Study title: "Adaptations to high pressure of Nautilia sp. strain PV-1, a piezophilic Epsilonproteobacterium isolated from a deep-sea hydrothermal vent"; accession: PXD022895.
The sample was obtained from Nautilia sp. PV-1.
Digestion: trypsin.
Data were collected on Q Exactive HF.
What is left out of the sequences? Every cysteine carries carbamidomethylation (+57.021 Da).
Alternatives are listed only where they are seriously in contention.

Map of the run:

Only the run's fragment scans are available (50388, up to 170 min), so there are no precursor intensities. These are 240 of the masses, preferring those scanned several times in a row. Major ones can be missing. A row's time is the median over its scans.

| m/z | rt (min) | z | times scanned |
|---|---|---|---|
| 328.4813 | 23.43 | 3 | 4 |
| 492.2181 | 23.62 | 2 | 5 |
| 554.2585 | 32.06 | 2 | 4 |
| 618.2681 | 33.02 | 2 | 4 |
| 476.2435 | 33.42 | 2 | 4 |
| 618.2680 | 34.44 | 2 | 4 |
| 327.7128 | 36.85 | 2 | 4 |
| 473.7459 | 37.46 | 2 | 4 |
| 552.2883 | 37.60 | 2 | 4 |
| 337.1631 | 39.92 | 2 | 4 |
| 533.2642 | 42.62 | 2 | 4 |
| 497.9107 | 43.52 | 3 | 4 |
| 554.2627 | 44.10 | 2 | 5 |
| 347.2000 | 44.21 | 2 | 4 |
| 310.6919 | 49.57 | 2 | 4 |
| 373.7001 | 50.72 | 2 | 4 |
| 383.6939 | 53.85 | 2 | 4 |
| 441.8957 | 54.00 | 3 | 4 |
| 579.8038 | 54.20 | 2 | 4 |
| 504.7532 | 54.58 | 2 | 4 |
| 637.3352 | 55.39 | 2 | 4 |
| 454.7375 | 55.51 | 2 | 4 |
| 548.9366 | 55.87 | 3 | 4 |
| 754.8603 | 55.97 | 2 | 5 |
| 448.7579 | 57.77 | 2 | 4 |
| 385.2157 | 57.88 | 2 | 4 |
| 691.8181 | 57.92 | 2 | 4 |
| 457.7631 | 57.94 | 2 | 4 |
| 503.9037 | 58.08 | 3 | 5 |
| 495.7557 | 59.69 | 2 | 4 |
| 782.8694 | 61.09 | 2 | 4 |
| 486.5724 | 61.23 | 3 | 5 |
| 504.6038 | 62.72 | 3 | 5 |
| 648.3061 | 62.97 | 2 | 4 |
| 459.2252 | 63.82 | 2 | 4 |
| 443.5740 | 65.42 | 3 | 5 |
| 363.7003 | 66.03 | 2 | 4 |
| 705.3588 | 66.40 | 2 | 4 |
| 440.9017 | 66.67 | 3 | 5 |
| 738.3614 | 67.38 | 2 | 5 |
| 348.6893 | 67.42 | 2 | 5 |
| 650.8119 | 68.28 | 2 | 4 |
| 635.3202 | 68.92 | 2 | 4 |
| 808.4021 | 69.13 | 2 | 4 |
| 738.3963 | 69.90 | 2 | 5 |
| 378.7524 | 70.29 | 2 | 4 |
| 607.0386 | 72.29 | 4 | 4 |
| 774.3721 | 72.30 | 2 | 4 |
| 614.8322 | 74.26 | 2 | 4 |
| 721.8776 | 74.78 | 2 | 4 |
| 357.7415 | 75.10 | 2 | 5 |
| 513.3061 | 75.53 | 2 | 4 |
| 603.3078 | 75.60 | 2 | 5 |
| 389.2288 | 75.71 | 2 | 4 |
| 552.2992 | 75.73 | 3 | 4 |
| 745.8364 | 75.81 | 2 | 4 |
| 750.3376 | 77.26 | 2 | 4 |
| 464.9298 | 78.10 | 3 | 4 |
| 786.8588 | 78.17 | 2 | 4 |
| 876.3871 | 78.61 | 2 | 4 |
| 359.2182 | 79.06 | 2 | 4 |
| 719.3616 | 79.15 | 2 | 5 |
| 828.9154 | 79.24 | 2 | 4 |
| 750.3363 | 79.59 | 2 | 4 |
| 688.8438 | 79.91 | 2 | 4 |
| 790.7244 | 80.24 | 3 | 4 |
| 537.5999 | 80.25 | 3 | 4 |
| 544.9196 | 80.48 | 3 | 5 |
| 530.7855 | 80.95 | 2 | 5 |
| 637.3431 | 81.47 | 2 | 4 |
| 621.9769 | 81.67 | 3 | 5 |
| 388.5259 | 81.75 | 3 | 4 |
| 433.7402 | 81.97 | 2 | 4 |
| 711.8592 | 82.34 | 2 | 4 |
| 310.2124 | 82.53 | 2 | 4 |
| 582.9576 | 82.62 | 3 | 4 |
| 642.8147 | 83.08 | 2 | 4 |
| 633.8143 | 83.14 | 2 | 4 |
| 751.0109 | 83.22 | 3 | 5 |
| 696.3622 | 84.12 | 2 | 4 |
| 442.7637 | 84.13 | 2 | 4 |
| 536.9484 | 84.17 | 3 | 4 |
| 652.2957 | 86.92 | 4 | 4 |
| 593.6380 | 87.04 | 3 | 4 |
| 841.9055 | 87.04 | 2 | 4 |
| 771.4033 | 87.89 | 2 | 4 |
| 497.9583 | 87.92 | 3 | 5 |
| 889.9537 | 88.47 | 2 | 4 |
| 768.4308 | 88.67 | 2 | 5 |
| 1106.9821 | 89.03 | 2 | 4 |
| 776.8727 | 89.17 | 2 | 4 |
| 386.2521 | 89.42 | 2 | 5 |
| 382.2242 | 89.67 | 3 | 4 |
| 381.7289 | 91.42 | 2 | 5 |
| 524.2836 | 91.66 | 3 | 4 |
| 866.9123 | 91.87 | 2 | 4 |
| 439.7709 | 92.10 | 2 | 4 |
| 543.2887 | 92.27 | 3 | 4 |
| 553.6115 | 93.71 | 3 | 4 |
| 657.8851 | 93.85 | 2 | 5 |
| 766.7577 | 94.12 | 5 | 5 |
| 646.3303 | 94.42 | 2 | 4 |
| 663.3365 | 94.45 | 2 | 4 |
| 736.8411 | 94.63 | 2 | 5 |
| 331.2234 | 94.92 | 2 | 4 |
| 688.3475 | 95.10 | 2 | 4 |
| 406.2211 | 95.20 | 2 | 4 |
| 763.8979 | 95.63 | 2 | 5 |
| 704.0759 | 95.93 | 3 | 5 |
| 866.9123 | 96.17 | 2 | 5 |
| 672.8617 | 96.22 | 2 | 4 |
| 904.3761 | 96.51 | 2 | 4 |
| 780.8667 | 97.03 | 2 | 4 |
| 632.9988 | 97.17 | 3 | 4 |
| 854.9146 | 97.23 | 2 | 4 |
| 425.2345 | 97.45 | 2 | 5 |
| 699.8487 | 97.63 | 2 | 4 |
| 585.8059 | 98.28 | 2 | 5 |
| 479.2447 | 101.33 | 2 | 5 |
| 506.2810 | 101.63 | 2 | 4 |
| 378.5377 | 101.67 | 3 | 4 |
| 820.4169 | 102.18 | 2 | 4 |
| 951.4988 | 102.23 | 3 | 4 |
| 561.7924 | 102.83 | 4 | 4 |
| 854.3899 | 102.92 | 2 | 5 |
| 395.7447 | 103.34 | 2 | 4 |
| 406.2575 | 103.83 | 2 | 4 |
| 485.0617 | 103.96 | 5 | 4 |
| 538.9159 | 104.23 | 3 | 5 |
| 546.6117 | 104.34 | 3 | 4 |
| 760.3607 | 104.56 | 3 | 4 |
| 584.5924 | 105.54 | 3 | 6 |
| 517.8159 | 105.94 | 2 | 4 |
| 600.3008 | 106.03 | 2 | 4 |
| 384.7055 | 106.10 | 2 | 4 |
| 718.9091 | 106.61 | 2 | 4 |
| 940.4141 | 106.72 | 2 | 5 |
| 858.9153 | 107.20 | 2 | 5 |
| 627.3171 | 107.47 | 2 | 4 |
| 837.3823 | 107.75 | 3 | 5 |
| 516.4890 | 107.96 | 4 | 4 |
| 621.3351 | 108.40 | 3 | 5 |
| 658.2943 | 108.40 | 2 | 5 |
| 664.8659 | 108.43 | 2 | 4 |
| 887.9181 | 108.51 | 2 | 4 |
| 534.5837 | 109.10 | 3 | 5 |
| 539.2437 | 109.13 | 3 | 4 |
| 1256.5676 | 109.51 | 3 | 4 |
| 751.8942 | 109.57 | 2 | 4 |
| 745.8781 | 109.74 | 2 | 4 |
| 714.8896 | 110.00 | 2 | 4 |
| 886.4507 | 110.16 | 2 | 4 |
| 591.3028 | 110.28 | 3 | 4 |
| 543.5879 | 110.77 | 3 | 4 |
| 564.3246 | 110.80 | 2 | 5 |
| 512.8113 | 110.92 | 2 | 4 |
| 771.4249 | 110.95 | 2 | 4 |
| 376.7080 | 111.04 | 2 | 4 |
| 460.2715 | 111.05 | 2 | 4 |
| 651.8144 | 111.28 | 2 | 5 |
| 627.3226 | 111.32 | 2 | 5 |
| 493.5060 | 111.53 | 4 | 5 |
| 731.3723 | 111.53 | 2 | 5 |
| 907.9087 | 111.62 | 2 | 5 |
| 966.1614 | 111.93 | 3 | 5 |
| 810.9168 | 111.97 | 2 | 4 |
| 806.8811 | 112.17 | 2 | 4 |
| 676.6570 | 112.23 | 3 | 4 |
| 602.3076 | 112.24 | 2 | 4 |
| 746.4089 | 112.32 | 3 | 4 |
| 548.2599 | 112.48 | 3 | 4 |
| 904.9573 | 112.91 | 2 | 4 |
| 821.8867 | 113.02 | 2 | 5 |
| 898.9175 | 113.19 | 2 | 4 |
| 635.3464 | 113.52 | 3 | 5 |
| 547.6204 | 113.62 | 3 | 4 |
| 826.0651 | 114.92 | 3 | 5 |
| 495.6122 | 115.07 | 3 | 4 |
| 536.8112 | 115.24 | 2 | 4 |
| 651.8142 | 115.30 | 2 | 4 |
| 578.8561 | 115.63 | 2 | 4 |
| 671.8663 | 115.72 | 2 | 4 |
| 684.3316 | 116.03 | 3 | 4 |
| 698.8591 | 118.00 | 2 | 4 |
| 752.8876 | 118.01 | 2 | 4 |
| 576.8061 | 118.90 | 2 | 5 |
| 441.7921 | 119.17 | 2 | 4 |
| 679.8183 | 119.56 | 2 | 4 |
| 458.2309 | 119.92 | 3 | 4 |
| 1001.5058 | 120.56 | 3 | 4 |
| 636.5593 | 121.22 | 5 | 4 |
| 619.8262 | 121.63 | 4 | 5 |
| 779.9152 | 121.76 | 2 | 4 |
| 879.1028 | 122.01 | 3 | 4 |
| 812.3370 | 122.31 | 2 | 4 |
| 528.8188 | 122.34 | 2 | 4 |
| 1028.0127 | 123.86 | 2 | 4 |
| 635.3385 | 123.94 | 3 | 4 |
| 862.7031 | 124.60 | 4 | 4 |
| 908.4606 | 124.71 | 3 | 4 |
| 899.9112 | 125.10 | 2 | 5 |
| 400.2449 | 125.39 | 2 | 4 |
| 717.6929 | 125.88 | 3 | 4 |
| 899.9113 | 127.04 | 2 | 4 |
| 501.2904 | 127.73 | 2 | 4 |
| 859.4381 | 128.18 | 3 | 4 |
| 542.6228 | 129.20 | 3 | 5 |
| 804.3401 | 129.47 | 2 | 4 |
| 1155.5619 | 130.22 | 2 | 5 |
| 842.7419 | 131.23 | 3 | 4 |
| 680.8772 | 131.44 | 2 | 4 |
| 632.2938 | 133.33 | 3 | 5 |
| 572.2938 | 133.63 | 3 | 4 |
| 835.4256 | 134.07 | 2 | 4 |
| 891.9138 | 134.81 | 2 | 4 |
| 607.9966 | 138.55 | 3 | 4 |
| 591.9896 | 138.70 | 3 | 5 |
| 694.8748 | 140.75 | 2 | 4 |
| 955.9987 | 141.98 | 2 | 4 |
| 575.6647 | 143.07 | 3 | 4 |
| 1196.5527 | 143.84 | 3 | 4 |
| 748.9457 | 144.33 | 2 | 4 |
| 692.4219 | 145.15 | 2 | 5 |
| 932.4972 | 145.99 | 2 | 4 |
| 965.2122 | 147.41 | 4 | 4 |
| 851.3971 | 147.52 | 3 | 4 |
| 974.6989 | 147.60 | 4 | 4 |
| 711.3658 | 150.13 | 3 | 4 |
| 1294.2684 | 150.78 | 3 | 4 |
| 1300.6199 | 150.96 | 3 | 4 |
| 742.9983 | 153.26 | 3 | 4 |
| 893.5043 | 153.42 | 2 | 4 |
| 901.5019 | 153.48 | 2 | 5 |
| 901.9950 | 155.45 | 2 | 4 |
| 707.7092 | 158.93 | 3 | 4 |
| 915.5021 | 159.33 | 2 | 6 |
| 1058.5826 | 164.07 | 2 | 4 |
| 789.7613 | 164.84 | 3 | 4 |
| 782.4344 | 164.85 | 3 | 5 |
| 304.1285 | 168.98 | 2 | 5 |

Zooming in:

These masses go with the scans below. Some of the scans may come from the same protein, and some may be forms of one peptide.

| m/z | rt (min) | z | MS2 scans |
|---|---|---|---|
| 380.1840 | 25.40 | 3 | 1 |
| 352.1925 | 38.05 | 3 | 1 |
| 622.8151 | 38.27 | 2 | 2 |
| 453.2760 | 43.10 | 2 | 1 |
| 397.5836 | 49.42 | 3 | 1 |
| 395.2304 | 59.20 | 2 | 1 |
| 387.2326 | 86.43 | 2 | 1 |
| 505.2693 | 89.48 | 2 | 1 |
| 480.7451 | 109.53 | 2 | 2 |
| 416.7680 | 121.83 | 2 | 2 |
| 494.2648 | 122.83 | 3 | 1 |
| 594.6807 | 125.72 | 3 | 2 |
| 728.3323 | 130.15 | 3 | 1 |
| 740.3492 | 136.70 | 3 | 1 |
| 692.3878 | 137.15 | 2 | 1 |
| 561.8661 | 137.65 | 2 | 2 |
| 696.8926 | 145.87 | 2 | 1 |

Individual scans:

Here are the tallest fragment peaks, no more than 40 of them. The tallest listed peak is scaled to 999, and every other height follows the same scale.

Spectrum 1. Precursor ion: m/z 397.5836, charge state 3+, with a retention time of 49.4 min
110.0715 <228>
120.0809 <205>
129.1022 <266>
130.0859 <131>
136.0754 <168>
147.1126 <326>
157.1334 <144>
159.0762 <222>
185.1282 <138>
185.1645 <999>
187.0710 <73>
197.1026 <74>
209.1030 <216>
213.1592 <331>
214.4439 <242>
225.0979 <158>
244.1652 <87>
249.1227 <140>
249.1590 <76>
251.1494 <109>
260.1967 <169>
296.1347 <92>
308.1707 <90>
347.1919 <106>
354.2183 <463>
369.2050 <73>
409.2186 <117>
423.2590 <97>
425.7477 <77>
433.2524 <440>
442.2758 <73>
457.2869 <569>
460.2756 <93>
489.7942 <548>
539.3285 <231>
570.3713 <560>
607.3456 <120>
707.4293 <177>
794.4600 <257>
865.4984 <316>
Peptide call: IVIASHLGRPK - 99%
Source protein: Phosphoglycerate kinase (pgk, B9L8C3, Nautilia profundicola)
Ions assigned: 110.0715 immonium H; 129.1022 y1-H2O; 130.0859 y1-NH3; 147.1126 y1; 157.1334 int. IA-CO; 159.0762 int. AS; 185.1282 int. IA; 185.1645 a2; 197.1026 int. SH-CO; 213.1592 b2; 225.0979 int. SH; 244.1652 y2; 251.1494 int. HL; 296.1347 int. ASH; 308.1707 int. HLG; 354.2183 y6(2+); 409.2186 int. IASH; 433.2524 y8(2+); 457.2869 y4; 489.7942 y9(2+); 539.3285 y10(2+); 570.3713 y5; 707.4293 y6; 794.4600 y7; 865.4984 y8

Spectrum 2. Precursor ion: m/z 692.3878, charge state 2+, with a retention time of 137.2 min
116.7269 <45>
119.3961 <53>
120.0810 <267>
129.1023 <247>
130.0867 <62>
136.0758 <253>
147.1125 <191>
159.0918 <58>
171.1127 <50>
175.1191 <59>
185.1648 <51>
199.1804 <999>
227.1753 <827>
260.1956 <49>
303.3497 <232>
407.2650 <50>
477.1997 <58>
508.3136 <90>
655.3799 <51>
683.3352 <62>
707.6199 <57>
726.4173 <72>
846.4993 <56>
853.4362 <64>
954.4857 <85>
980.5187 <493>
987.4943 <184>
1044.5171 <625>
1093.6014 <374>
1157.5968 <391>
Peptide call: IIIGGGM(ox)AFTFLK - 99%
Source protein: Phosphoglycerate kinase (pgk, B9L8C3, Nautilia profundicola)
Ions assigned: 120.0810 immonium F; 129.1023 y1-H2O; 130.0867 y1-NH3; 147.1125 y1; 171.1127 int. IG; 199.1804 a2; 227.1753 b2; 260.1956 y2; 407.2650 y3; 508.3136 y4; 655.3799 y5; 726.4173 y6; 980.5187 y10-CH4SO; 987.4943 y9; 1044.5171 y10; 1093.6014 y11-CH4SO; 1157.5968 y11

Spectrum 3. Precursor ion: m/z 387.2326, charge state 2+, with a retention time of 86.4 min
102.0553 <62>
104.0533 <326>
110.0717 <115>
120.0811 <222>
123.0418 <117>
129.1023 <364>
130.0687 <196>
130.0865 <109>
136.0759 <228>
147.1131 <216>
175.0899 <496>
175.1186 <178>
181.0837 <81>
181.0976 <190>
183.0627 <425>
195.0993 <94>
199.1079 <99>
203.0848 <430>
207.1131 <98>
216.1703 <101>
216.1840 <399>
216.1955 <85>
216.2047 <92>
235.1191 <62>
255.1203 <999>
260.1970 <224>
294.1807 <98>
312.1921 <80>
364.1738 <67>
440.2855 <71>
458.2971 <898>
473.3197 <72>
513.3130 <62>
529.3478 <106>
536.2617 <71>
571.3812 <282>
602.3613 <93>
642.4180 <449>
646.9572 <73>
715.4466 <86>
Peptide call: MALPTIK - 98%
Source protein: Phosphoglycerate kinase (pgk, B9L8C3, Nautilia profundicola)
Ions assigned: 104.0533 immonium M; 129.1023 y1-H2O; 130.0865 y1-NH3; 147.1131 y1; 175.0899 a2; 181.0976 int. PT-H2O; 199.1079 int. PT; 203.0848 b2; 260.1970 y2; 294.1807 int. LPT-H2O; 312.1921 int. LPT; 440.2855 y4-H2O; 458.2971 y4; 571.3812 y5; 642.4180 y6

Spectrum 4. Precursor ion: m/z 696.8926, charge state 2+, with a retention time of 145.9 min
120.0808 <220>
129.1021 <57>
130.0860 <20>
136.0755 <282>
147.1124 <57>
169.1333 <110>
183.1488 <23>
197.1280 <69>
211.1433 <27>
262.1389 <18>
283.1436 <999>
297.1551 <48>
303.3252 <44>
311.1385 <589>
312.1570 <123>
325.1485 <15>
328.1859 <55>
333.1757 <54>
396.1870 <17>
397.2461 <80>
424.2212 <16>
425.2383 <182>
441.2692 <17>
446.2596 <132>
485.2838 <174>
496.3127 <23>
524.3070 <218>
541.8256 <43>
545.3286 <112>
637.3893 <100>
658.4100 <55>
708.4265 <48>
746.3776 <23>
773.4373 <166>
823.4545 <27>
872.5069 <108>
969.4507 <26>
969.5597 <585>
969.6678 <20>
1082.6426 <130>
Peptide call: FYLPVDIVIADK - 99%
Source protein: Phosphoglycerate kinase (pgk, B9L8C3, Nautilia profundicola)
Ions assigned: 120.0808 immonium F; 129.1021 y1-H2O; 130.0860 y1-NH3; 136.0755 immonium Y; 147.1124 y1; 169.1333 int. PV-CO; 183.1488 int. LP-CO; 197.1280 int. PV; 211.1433 int. LP; 262.1389 y2; 283.1436 a2; 311.1385 b2; 312.1570 int. PVD; 328.1859 int. VDI; 333.1757 y3; 424.2212 b3; 425.2383 int. LPVD; 441.2692 int. DIVI; 446.2596 y4; 485.2838 y9(2+); 524.3070 int. PVDIV; 541.8256 y10(2+); 545.3286 y5; 637.3893 int. PVDIVI; 658.4100 y6; 773.4373 y7; 872.5069 y8; 969.5597 y9; 1082.6426 y10

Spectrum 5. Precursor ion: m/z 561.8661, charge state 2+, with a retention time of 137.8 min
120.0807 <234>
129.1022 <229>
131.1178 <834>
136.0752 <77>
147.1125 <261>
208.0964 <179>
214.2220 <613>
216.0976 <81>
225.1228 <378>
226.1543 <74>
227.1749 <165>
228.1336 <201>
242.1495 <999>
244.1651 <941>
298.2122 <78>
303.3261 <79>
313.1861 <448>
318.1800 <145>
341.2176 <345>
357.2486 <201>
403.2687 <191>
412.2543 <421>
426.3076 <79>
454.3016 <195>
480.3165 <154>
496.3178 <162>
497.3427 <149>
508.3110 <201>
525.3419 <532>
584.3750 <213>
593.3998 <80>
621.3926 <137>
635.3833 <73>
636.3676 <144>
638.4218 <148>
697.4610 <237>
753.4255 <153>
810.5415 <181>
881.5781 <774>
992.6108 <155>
Peptide call: LQALINLLPK - 99%
Source protein: Phosphoglycerate kinase (pgk, B9L8C3, Nautilia profundicola)
Ions assigned: 129.1022 y1-H2O; 147.1125 y1; 225.1228 b2-NH3; 226.1543 y2-H2O; 227.1749 int. LI; 228.1336 int. IN; 242.1495 b2; 244.1651 y2; 298.2122 int. ALI; 313.1861 b3; 341.2176 int. LIN; 357.2486 y3; 412.2543 int. ALIN; 454.3016 int. LINL; 584.3750 y5; 635.3833 b6-H2O; 636.3676 b6-NH3; 697.4610 y6; 810.5415 y7; 881.5781 y8; 992.6108 y9-NH3

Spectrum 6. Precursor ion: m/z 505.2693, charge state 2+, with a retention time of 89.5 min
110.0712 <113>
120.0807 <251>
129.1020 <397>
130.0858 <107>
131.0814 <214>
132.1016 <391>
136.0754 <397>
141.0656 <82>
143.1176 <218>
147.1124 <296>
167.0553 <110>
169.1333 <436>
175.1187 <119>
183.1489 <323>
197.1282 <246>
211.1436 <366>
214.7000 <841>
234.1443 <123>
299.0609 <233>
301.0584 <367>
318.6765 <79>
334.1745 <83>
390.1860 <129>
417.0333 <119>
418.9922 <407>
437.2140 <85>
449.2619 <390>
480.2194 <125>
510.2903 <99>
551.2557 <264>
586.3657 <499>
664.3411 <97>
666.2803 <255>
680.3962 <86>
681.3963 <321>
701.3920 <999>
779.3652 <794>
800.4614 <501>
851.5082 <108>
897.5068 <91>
Peptide call: none found

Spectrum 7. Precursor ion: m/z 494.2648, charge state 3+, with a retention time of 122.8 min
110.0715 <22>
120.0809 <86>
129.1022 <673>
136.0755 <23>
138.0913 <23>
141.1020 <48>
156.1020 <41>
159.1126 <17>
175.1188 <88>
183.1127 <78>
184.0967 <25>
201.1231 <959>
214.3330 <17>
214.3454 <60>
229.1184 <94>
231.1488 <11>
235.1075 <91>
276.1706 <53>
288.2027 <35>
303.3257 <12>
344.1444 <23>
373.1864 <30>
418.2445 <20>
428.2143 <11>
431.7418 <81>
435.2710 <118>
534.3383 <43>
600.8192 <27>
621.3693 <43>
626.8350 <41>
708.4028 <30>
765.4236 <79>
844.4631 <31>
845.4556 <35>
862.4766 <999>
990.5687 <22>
Peptide call: DLDFKPGSSVFLR - 99%
Source protein: Phosphoglycerate kinase (pgk, B9L8C3, Nautilia profundicola)
Ions assigned: 120.0809 immonium F; 175.1188 y1; 201.1231 a2; 229.1184 b2; 276.1706 int. FK; 288.2027 y2; 344.1444 b3; 418.2445 y3-NH3; 428.2143 int. PGSSV; 431.7418 y8(2+); 435.2710 y3; 534.3383 y4; 621.3693 y5; 626.8350 y11(2+); 708.4028 y6; 765.4236 y7; 844.4631 y8-H2O; 845.4556 y8-NH3; 862.4766 y8; 990.5687 y9

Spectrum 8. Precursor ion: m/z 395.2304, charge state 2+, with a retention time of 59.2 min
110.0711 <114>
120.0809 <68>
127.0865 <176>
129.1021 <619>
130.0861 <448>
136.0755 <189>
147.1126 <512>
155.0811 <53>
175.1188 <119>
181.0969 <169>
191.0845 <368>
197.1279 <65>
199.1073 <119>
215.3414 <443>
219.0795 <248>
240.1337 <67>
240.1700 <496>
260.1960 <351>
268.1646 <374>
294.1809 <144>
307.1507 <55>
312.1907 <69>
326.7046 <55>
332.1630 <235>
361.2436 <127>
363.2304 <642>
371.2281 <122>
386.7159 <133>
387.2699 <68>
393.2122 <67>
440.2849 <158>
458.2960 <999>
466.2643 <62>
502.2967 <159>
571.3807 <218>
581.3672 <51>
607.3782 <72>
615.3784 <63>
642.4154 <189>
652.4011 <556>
Against scan 3, this peptide measures about 16.00 Da heavier. The peaks in common include that scan's y1, y2, y4, y5 and y6. Shifted by that mass: that scan's b2 to 219.0795.
Peptide call: M(ox)ALPTIK - 99%
Source protein: Phosphoglycerate kinase (pgk, B9L8C3, Nautilia profundicola)
Ions assigned: 129.1021 y1-H2O; 130.0861 y1-NH3; 147.1126 y1; 155.0811 b2-CH4SO; 181.0969 int. PT-H2O; 191.0845 a2; 199.1073 int. PT; 219.0795 b2; 260.1960 y2; 268.1646 b3-CH4SO; 294.1809 int. LPT-H2O; 312.1907 int. LPT; 332.1630 b3; 361.2436 y3; 363.2304 prec-CH4SO(2+); 386.7159 prec-NH3(2+); 440.2849 y4-H2O; 458.2960 y4; 466.2643 b5-CH4SO; 571.3807 y5; 642.4154 y6

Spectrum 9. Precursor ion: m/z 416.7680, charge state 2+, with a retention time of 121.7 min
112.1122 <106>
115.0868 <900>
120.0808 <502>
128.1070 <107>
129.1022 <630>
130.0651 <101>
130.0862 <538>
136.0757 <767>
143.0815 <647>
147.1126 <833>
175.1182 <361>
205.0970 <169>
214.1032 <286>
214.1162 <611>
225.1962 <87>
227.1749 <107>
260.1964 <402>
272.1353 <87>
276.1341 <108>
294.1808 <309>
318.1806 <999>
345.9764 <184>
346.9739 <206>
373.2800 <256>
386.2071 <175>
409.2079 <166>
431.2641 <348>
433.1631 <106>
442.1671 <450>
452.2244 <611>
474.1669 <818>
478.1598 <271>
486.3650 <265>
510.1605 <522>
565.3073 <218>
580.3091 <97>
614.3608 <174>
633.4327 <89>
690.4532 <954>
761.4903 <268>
Peptide call: AAGFLLLK - 99%
Source protein: Phosphoglycerate kinase (pgk, B9L8C3, Nautilia profundicola)
Ions assigned: 115.0868 a2; 120.0808 immonium F; 129.1022 y1-H2O; 130.0862 y1-NH3; 143.0815 b2; 147.1126 y1; 260.1964 y2; 276.1341 int. AGF; 318.1806 int. GFL; 373.2800 y3; 431.2641 int. GFLL; 486.3650 y4; 633.4327 y5; 690.4532 y6; 761.4903 y7

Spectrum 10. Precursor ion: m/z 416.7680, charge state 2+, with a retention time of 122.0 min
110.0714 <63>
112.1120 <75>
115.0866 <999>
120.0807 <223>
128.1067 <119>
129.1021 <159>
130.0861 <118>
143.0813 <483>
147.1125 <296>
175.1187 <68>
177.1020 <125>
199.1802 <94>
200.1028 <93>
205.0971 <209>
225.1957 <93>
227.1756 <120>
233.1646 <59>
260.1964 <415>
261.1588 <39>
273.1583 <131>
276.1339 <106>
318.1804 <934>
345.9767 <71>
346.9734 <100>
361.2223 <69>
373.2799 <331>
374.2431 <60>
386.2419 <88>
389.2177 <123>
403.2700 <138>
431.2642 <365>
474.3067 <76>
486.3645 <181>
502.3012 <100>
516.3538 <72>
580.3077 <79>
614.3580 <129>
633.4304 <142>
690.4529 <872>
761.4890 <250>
The same precursor as scan 9 and at about the same time. Shared peaks include scan 9's b2, y1, y2, y3, y4, y5, y6 and y7.
Peptide call: AAGFLLLK - 99%
Source protein: Phosphoglycerate kinase (pgk, B9L8C3, Nautilia profundicola)
Ions assigned: 115.0866 a2; 120.0807 immonium F; 129.1021 y1-H2O; 130.0861 y1-NH3; 143.0813 b2; 147.1125 y1; 177.1020 int. GF-CO; 199.1802 int. LL-CO; 200.1028 b3; 205.0971 int. GF; 227.1756 int. LL; 233.1646 int. FL-CO; 260.1964 y2; 261.1588 int. FL; 276.1339 int. AGF; 318.1804 int. GFL; 373.2799 y3; 374.2431 int. FLL; 389.2177 int. AGFL; 431.2642 int. GFLL; 486.3645 y4; 633.4304 y5; 690.4529 y6; 761.4890 y7

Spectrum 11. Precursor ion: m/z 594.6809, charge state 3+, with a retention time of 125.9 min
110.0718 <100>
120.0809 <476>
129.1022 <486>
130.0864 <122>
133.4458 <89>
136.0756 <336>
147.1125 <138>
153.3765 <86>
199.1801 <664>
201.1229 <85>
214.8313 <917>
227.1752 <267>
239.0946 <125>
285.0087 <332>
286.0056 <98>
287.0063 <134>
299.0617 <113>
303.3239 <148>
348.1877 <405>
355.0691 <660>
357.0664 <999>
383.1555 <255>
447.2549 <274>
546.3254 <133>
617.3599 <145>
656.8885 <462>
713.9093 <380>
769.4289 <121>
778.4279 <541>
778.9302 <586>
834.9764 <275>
Peptide call: LLENPVRPFVAVVGGSK - 99%
Source protein: Phosphoglycerate kinase (pgk, B9L8C3, Nautilia profundicola)
Ions assigned: 120.0809 immonium F; 129.1022 y1-H2O; 130.0864 y1-NH3; 147.1125 y1; 199.1801 a2; 227.1752 b2; 348.1877 y4; 447.2549 y5; 546.3254 y6; 617.3599 y7; 656.8885 y13(2+); 713.9093 y14(2+); 769.4289 y15-H2O(2+); 778.4279 y15(2+); 778.9302 y15(2+)+i; 834.9764 y16(2+)

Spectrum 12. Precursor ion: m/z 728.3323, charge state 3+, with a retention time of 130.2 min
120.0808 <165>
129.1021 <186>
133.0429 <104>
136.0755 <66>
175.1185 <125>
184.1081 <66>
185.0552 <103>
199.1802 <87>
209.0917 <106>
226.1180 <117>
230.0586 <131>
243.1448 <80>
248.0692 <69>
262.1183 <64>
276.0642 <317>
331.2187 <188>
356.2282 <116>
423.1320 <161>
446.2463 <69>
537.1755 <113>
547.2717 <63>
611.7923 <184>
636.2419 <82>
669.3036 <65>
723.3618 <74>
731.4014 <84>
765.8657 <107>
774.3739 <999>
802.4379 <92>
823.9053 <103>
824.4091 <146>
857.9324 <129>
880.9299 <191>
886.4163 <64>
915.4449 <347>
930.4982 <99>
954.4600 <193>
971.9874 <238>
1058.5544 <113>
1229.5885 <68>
Peptide call: CDFNVPLDEFGNITDDRR - 99%
Source protein: Phosphoglycerate kinase (pgk, B9L8C3, Nautilia profundicola)
Ions assigned: 120.0808 immonium F; 133.0429 a1; 175.1185 y1; 248.0692 a2; 262.1183 int. FN; 276.0642 b2; 331.2187 y2; 423.1320 b3; 446.2463 y3; 537.1755 b4; 547.2717 y9(2+); 611.7923 y10(2+); 636.2419 b5; 669.3036 y11(2+); 765.8657 y13-NH3(2+); 774.3739 y13(2+); 823.9053 y14(2+); 824.4091 y14(2+)+i; 880.9299 y15(2+); 954.4600 y16(2+)

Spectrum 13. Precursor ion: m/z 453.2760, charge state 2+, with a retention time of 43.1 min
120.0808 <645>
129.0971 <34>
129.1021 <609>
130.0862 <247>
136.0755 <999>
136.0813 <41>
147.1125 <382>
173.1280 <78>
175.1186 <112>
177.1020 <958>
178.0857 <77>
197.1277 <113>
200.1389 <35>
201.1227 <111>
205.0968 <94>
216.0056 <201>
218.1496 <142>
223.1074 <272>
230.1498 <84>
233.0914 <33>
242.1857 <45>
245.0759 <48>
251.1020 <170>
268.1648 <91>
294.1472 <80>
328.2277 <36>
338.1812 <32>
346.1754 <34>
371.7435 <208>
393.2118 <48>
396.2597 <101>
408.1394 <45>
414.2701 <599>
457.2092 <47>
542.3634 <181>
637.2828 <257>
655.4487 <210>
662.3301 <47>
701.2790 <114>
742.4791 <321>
Peptide call: YSLKPVAK - 95%
Source protein: Phosphoglycerate kinase (pgk, B9L8C3, Nautilia profundicola)
Ions assigned: 129.1021 y1-H2O; 130.0862 y1-NH3; 136.0755 immonium Y; 147.1125 y1; 197.1277 int. PV; 200.1389 y2-H2O; 201.1227 y2-NH3; 218.1496 y2; 223.1074 a2; 233.0914 b2-H2O; 242.1857 int. LK; 251.1020 b2; 268.1648 int. PVA; 328.2277 y6(2+); 346.1754 b3-H2O; 371.7435 y7(2+); 396.2597 y4-H2O; 414.2701 y4; 542.3634 y5; 655.4487 y6; 742.4791 y7

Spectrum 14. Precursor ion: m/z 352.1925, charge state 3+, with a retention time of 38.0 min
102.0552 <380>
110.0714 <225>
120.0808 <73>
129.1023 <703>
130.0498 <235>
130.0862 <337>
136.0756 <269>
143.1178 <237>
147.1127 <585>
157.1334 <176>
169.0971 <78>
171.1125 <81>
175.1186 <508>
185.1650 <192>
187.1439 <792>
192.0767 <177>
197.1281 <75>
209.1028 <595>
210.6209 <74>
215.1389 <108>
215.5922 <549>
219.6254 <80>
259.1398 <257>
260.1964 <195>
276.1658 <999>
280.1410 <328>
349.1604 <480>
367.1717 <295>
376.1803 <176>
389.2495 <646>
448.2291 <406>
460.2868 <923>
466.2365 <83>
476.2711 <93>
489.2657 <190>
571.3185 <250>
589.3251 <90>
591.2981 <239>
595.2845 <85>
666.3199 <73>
Peptide call: AHASVEAITR - 99%
Source protein: Phosphoglycerate kinase (pgk, B9L8C3, Nautilia profundicola)
Ions assigned: 102.0552 immonium E; 110.0714 immonium H; 175.1186 y1; 187.1439 int. IT-CO; 197.1281 int. IT-H2O; 209.1028 b2; 215.1389 int. IT; 259.1398 y2-NH3; 276.1658 y2; 280.1410 b3; 349.1604 b4-H2O; 367.1717 b4; 389.2495 y3; 448.2291 b5-H2O; 460.2868 y4; 466.2365 b5; 571.3185 y5-H2O; 589.3251 y5; 595.2845 b6; 666.3199 b7

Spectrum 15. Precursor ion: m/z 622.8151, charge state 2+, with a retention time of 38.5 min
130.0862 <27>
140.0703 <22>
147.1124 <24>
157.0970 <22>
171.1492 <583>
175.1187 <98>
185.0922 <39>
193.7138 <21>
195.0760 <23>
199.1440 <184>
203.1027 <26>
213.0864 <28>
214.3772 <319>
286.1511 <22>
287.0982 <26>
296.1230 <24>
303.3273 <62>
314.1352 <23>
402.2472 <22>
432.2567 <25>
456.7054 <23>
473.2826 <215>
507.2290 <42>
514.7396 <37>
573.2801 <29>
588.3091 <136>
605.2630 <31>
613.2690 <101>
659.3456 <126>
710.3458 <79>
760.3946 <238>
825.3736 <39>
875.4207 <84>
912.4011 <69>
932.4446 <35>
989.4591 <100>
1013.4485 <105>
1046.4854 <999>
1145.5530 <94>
Peptide call: VVGGGDTADAVQR - 99%
Source protein: Phosphoglycerate kinase (pgk, B9L8C3, Nautilia profundicola)
Ions assigned: 157.0970 int. VG; 171.1492 a2; 175.1187 y1; 199.1440 b2; 286.1511 y2-NH3; 287.0982 int. GGGD; 402.2472 y3; 473.2826 y4; 514.7396 y11-H2O(2+); 573.2801 y12(2+); 588.3091 y5; 659.3456 y6; 760.3946 y7; 825.3736 b10-H2O; 875.4207 y8; 932.4446 y9; 989.4591 y10; 1046.4854 y11; 1145.5530 y12

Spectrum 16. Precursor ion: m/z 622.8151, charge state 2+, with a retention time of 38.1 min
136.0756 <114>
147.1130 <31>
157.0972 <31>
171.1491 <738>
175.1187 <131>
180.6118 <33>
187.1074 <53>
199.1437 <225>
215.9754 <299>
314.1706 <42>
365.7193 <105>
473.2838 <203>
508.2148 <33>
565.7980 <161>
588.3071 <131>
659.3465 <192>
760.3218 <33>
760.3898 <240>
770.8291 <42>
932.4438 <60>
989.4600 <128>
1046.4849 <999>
The same precursor as scan 15 and at about the same time. The peaks in common include scan 15's y1, y4, y5, y6, y7, y9, y10 and y11.
Peptide call: VVGGGDTADAVQR - 99%
Source protein: Phosphoglycerate kinase (pgk, B9L8C3, Nautilia profundicola)
Ions assigned: 157.0972 int. VG; 171.1491 a2; 175.1187 y1; 199.1437 b2; 473.2838 y4; 588.3071 y5; 659.3465 y6; 760.3898 y7; 932.4438 y9; 989.4600 y10; 1046.4849 y11

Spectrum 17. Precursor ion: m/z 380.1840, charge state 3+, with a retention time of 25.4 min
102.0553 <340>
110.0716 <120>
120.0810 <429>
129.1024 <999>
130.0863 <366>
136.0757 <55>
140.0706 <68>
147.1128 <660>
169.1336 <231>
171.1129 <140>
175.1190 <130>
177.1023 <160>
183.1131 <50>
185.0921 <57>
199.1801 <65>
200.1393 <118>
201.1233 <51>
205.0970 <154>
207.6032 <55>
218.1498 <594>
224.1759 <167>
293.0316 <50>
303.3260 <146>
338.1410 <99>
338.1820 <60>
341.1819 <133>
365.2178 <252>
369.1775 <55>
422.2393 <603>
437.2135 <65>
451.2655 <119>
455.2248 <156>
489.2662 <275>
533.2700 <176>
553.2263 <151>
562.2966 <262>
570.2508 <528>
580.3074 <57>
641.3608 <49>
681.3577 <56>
Peptide call: ETKNDEGFAK - 90%
Source protein: Phosphoglycerate kinase (pgk, B9L8C3, Nautilia profundicola)
Ions assigned: 102.0553 a1; 120.0810 immonium F; 129.1024 y1-H2O; 130.0863 y1-NH3; 147.1128 y1; 177.1023 int. GF-CO; 183.1131 y3(2+); 200.1393 y2-H2O; 201.1233 y2-NH3; 205.0970 int. GF; 218.1498 y2; 341.1819 b3-H2O; 365.2178 y3; 422.2393 y4; 455.2248 b4-H2O; 533.2700 y5-H2O; 570.2508 b5-H2O

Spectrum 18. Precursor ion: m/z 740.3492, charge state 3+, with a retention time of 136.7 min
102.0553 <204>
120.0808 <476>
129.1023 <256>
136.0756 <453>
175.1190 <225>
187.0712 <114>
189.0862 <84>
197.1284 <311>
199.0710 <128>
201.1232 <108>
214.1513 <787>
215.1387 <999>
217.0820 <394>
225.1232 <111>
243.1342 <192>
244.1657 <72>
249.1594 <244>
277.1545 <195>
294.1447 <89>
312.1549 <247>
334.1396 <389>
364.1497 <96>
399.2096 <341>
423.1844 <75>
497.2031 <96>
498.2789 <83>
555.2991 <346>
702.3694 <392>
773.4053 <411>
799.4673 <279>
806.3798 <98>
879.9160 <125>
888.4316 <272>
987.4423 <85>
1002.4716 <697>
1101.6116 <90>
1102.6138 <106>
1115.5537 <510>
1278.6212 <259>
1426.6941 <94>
Peptide call: ELSEFGEFYINDAFGVSHR selected as M+2 - 99%
Source protein: Phosphoglycerate kinase (pgk, B9L8C3, Nautilia profundicola)
Ions assigned: 102.0553 a1; 120.0808 immonium F; 136.0756 immonium Y; 175.1190 y1; 187.0712 int. GE; 189.0862 int. SE-CO; 199.0710 int. SE-H2O; 201.1232 int. LS; 215.1387 a2; 217.0820 int. SE; 225.1232 b2-H2O; 243.1342 b2; 249.1594 int. YI-CO; 277.1545 int. YI; 312.1549 b3-H2O; 334.1396 int. EFG; 364.1497 int. SEF; 399.2096 y3; 497.2031 int. GEFY; 498.2789 y4; 555.2991 y5; 702.3694 y6; 773.4053 y7; 806.3798 y14(2+); 879.9160 y15(2+); 888.4316 y8; 1002.4716 y9; 1115.5537 y10; 1278.6212 y11

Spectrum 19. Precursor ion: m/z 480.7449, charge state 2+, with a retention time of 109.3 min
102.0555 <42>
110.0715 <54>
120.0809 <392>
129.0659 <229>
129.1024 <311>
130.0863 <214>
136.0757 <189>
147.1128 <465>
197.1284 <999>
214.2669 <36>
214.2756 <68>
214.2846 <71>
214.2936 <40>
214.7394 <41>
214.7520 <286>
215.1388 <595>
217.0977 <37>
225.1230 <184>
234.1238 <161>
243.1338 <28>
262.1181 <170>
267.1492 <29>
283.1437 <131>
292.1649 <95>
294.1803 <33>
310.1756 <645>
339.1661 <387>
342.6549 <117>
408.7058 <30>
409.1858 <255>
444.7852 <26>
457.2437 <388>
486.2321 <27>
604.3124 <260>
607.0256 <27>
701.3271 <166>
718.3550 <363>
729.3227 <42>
Peptide call: EINFFYK - 95%
Source protein: Phosphoglycerate kinase (pgk, B9L8C3, Nautilia profundicola)
Ions assigned: 102.0555 a1; 120.0809 immonium F; 129.1024 y1-H2O; 130.0863 y1-NH3; 136.0757 immonium Y; 147.1128 y1; 215.1388 a2; 225.1230 b2-H2O; 234.1238 int. NF-CO; 243.1338 b2; 262.1181 int. NF; 292.1649 y2-H2O; 310.1756 y2; 339.1661 b3-H2O; 409.1858 int. NFF; 457.2437 y3; 486.2321 b4-H2O; 604.3124 y4; 701.3271 y5-NH3; 718.3550 y5

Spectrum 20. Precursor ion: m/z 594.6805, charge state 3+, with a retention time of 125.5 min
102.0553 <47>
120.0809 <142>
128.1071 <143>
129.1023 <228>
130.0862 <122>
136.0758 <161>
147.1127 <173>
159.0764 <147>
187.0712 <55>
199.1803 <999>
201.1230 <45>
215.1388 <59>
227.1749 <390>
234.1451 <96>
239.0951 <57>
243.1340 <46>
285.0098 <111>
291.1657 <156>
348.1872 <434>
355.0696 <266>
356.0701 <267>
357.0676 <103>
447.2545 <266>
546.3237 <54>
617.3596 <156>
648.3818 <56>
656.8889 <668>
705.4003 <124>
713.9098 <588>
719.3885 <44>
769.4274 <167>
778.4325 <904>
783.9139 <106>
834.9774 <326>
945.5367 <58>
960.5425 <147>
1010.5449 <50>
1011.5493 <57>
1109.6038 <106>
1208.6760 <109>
Same precursor as scan 11 and at about the same time. The peaks in common include that scan's y4, y5, y6, y7, y13(2+), y14(2+), y15(2+) and y16(2+).
Peptide call: LLENPVRPFVAVVGGSK - 99%
Source protein: Phosphoglycerate kinase (pgk, B9L8C3, Nautilia profundicola)
Ions assigned: 102.0553 immonium E; 120.0809 immonium F; 129.1023 y1-H2O; 130.0862 y1-NH3; 147.1127 y1; 199.1803 a2; 215.1388 int. LE-CO; 227.1749 b2; 234.1451 y2; 243.1340 int. LE; 291.1657 y3; 348.1872 y4; 447.2545 y5; 546.3237 y6; 617.3596 y7; 656.8889 y13(2+); 705.4003 y14-NH3(2+); 713.9098 y14(2+); 769.4274 y15-H2O(2+); 778.4325 y15(2+); 834.9774 y16(2+); 960.5425 y10

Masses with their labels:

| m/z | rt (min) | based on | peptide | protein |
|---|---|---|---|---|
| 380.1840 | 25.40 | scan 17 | ETKNDEGFAK | pgk |
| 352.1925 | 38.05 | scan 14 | AHASVEAITR | pgk |
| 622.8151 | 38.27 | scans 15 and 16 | VVGGGDTADAVQR | pgk |
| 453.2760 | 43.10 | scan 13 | YSLKPVAK | pgk |
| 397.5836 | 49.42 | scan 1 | IVIASHLGRPK | pgk |
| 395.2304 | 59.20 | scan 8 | M(ox)ALPTIK | pgk |
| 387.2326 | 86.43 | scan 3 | MALPTIK | pgk |
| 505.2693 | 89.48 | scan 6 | unknown | - |
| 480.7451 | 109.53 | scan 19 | EINFFYK | pgk |
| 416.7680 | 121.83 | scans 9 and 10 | AAGFLLLK | pgk |
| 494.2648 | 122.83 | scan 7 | DLDFKPGSSVFLR | pgk |
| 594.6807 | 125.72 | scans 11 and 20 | LLENPVRPFVAVVGGSK | pgk |
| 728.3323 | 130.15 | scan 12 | CDFNVPLDEFGNITDDRR | pgk |
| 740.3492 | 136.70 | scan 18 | ELSEFGEFYINDAFGVSHR selected as M+2 | pgk |
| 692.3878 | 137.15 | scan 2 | IIIGGGM(ox)AFTFLK | pgk |
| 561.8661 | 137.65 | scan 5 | LQALINLLPK | pgk |
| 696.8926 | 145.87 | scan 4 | FYLPVDIVIADK | pgk |

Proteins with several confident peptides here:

- Scans 1, 2, 3, 4, 5, 7, 8, 9, 10, 11, 12, 13, 14, 15, 16, 17, 18, 19 and 20: 15 peptides of Phosphoglycerate kinase (pgk, B9L8C3, Nautilia profundicola). These scans cover residues 8-38, 41-47, 56-66, 73-80, 125-163, 171-202, 207-216, 220-232, 265-276 and 351-363 of its 398 residues.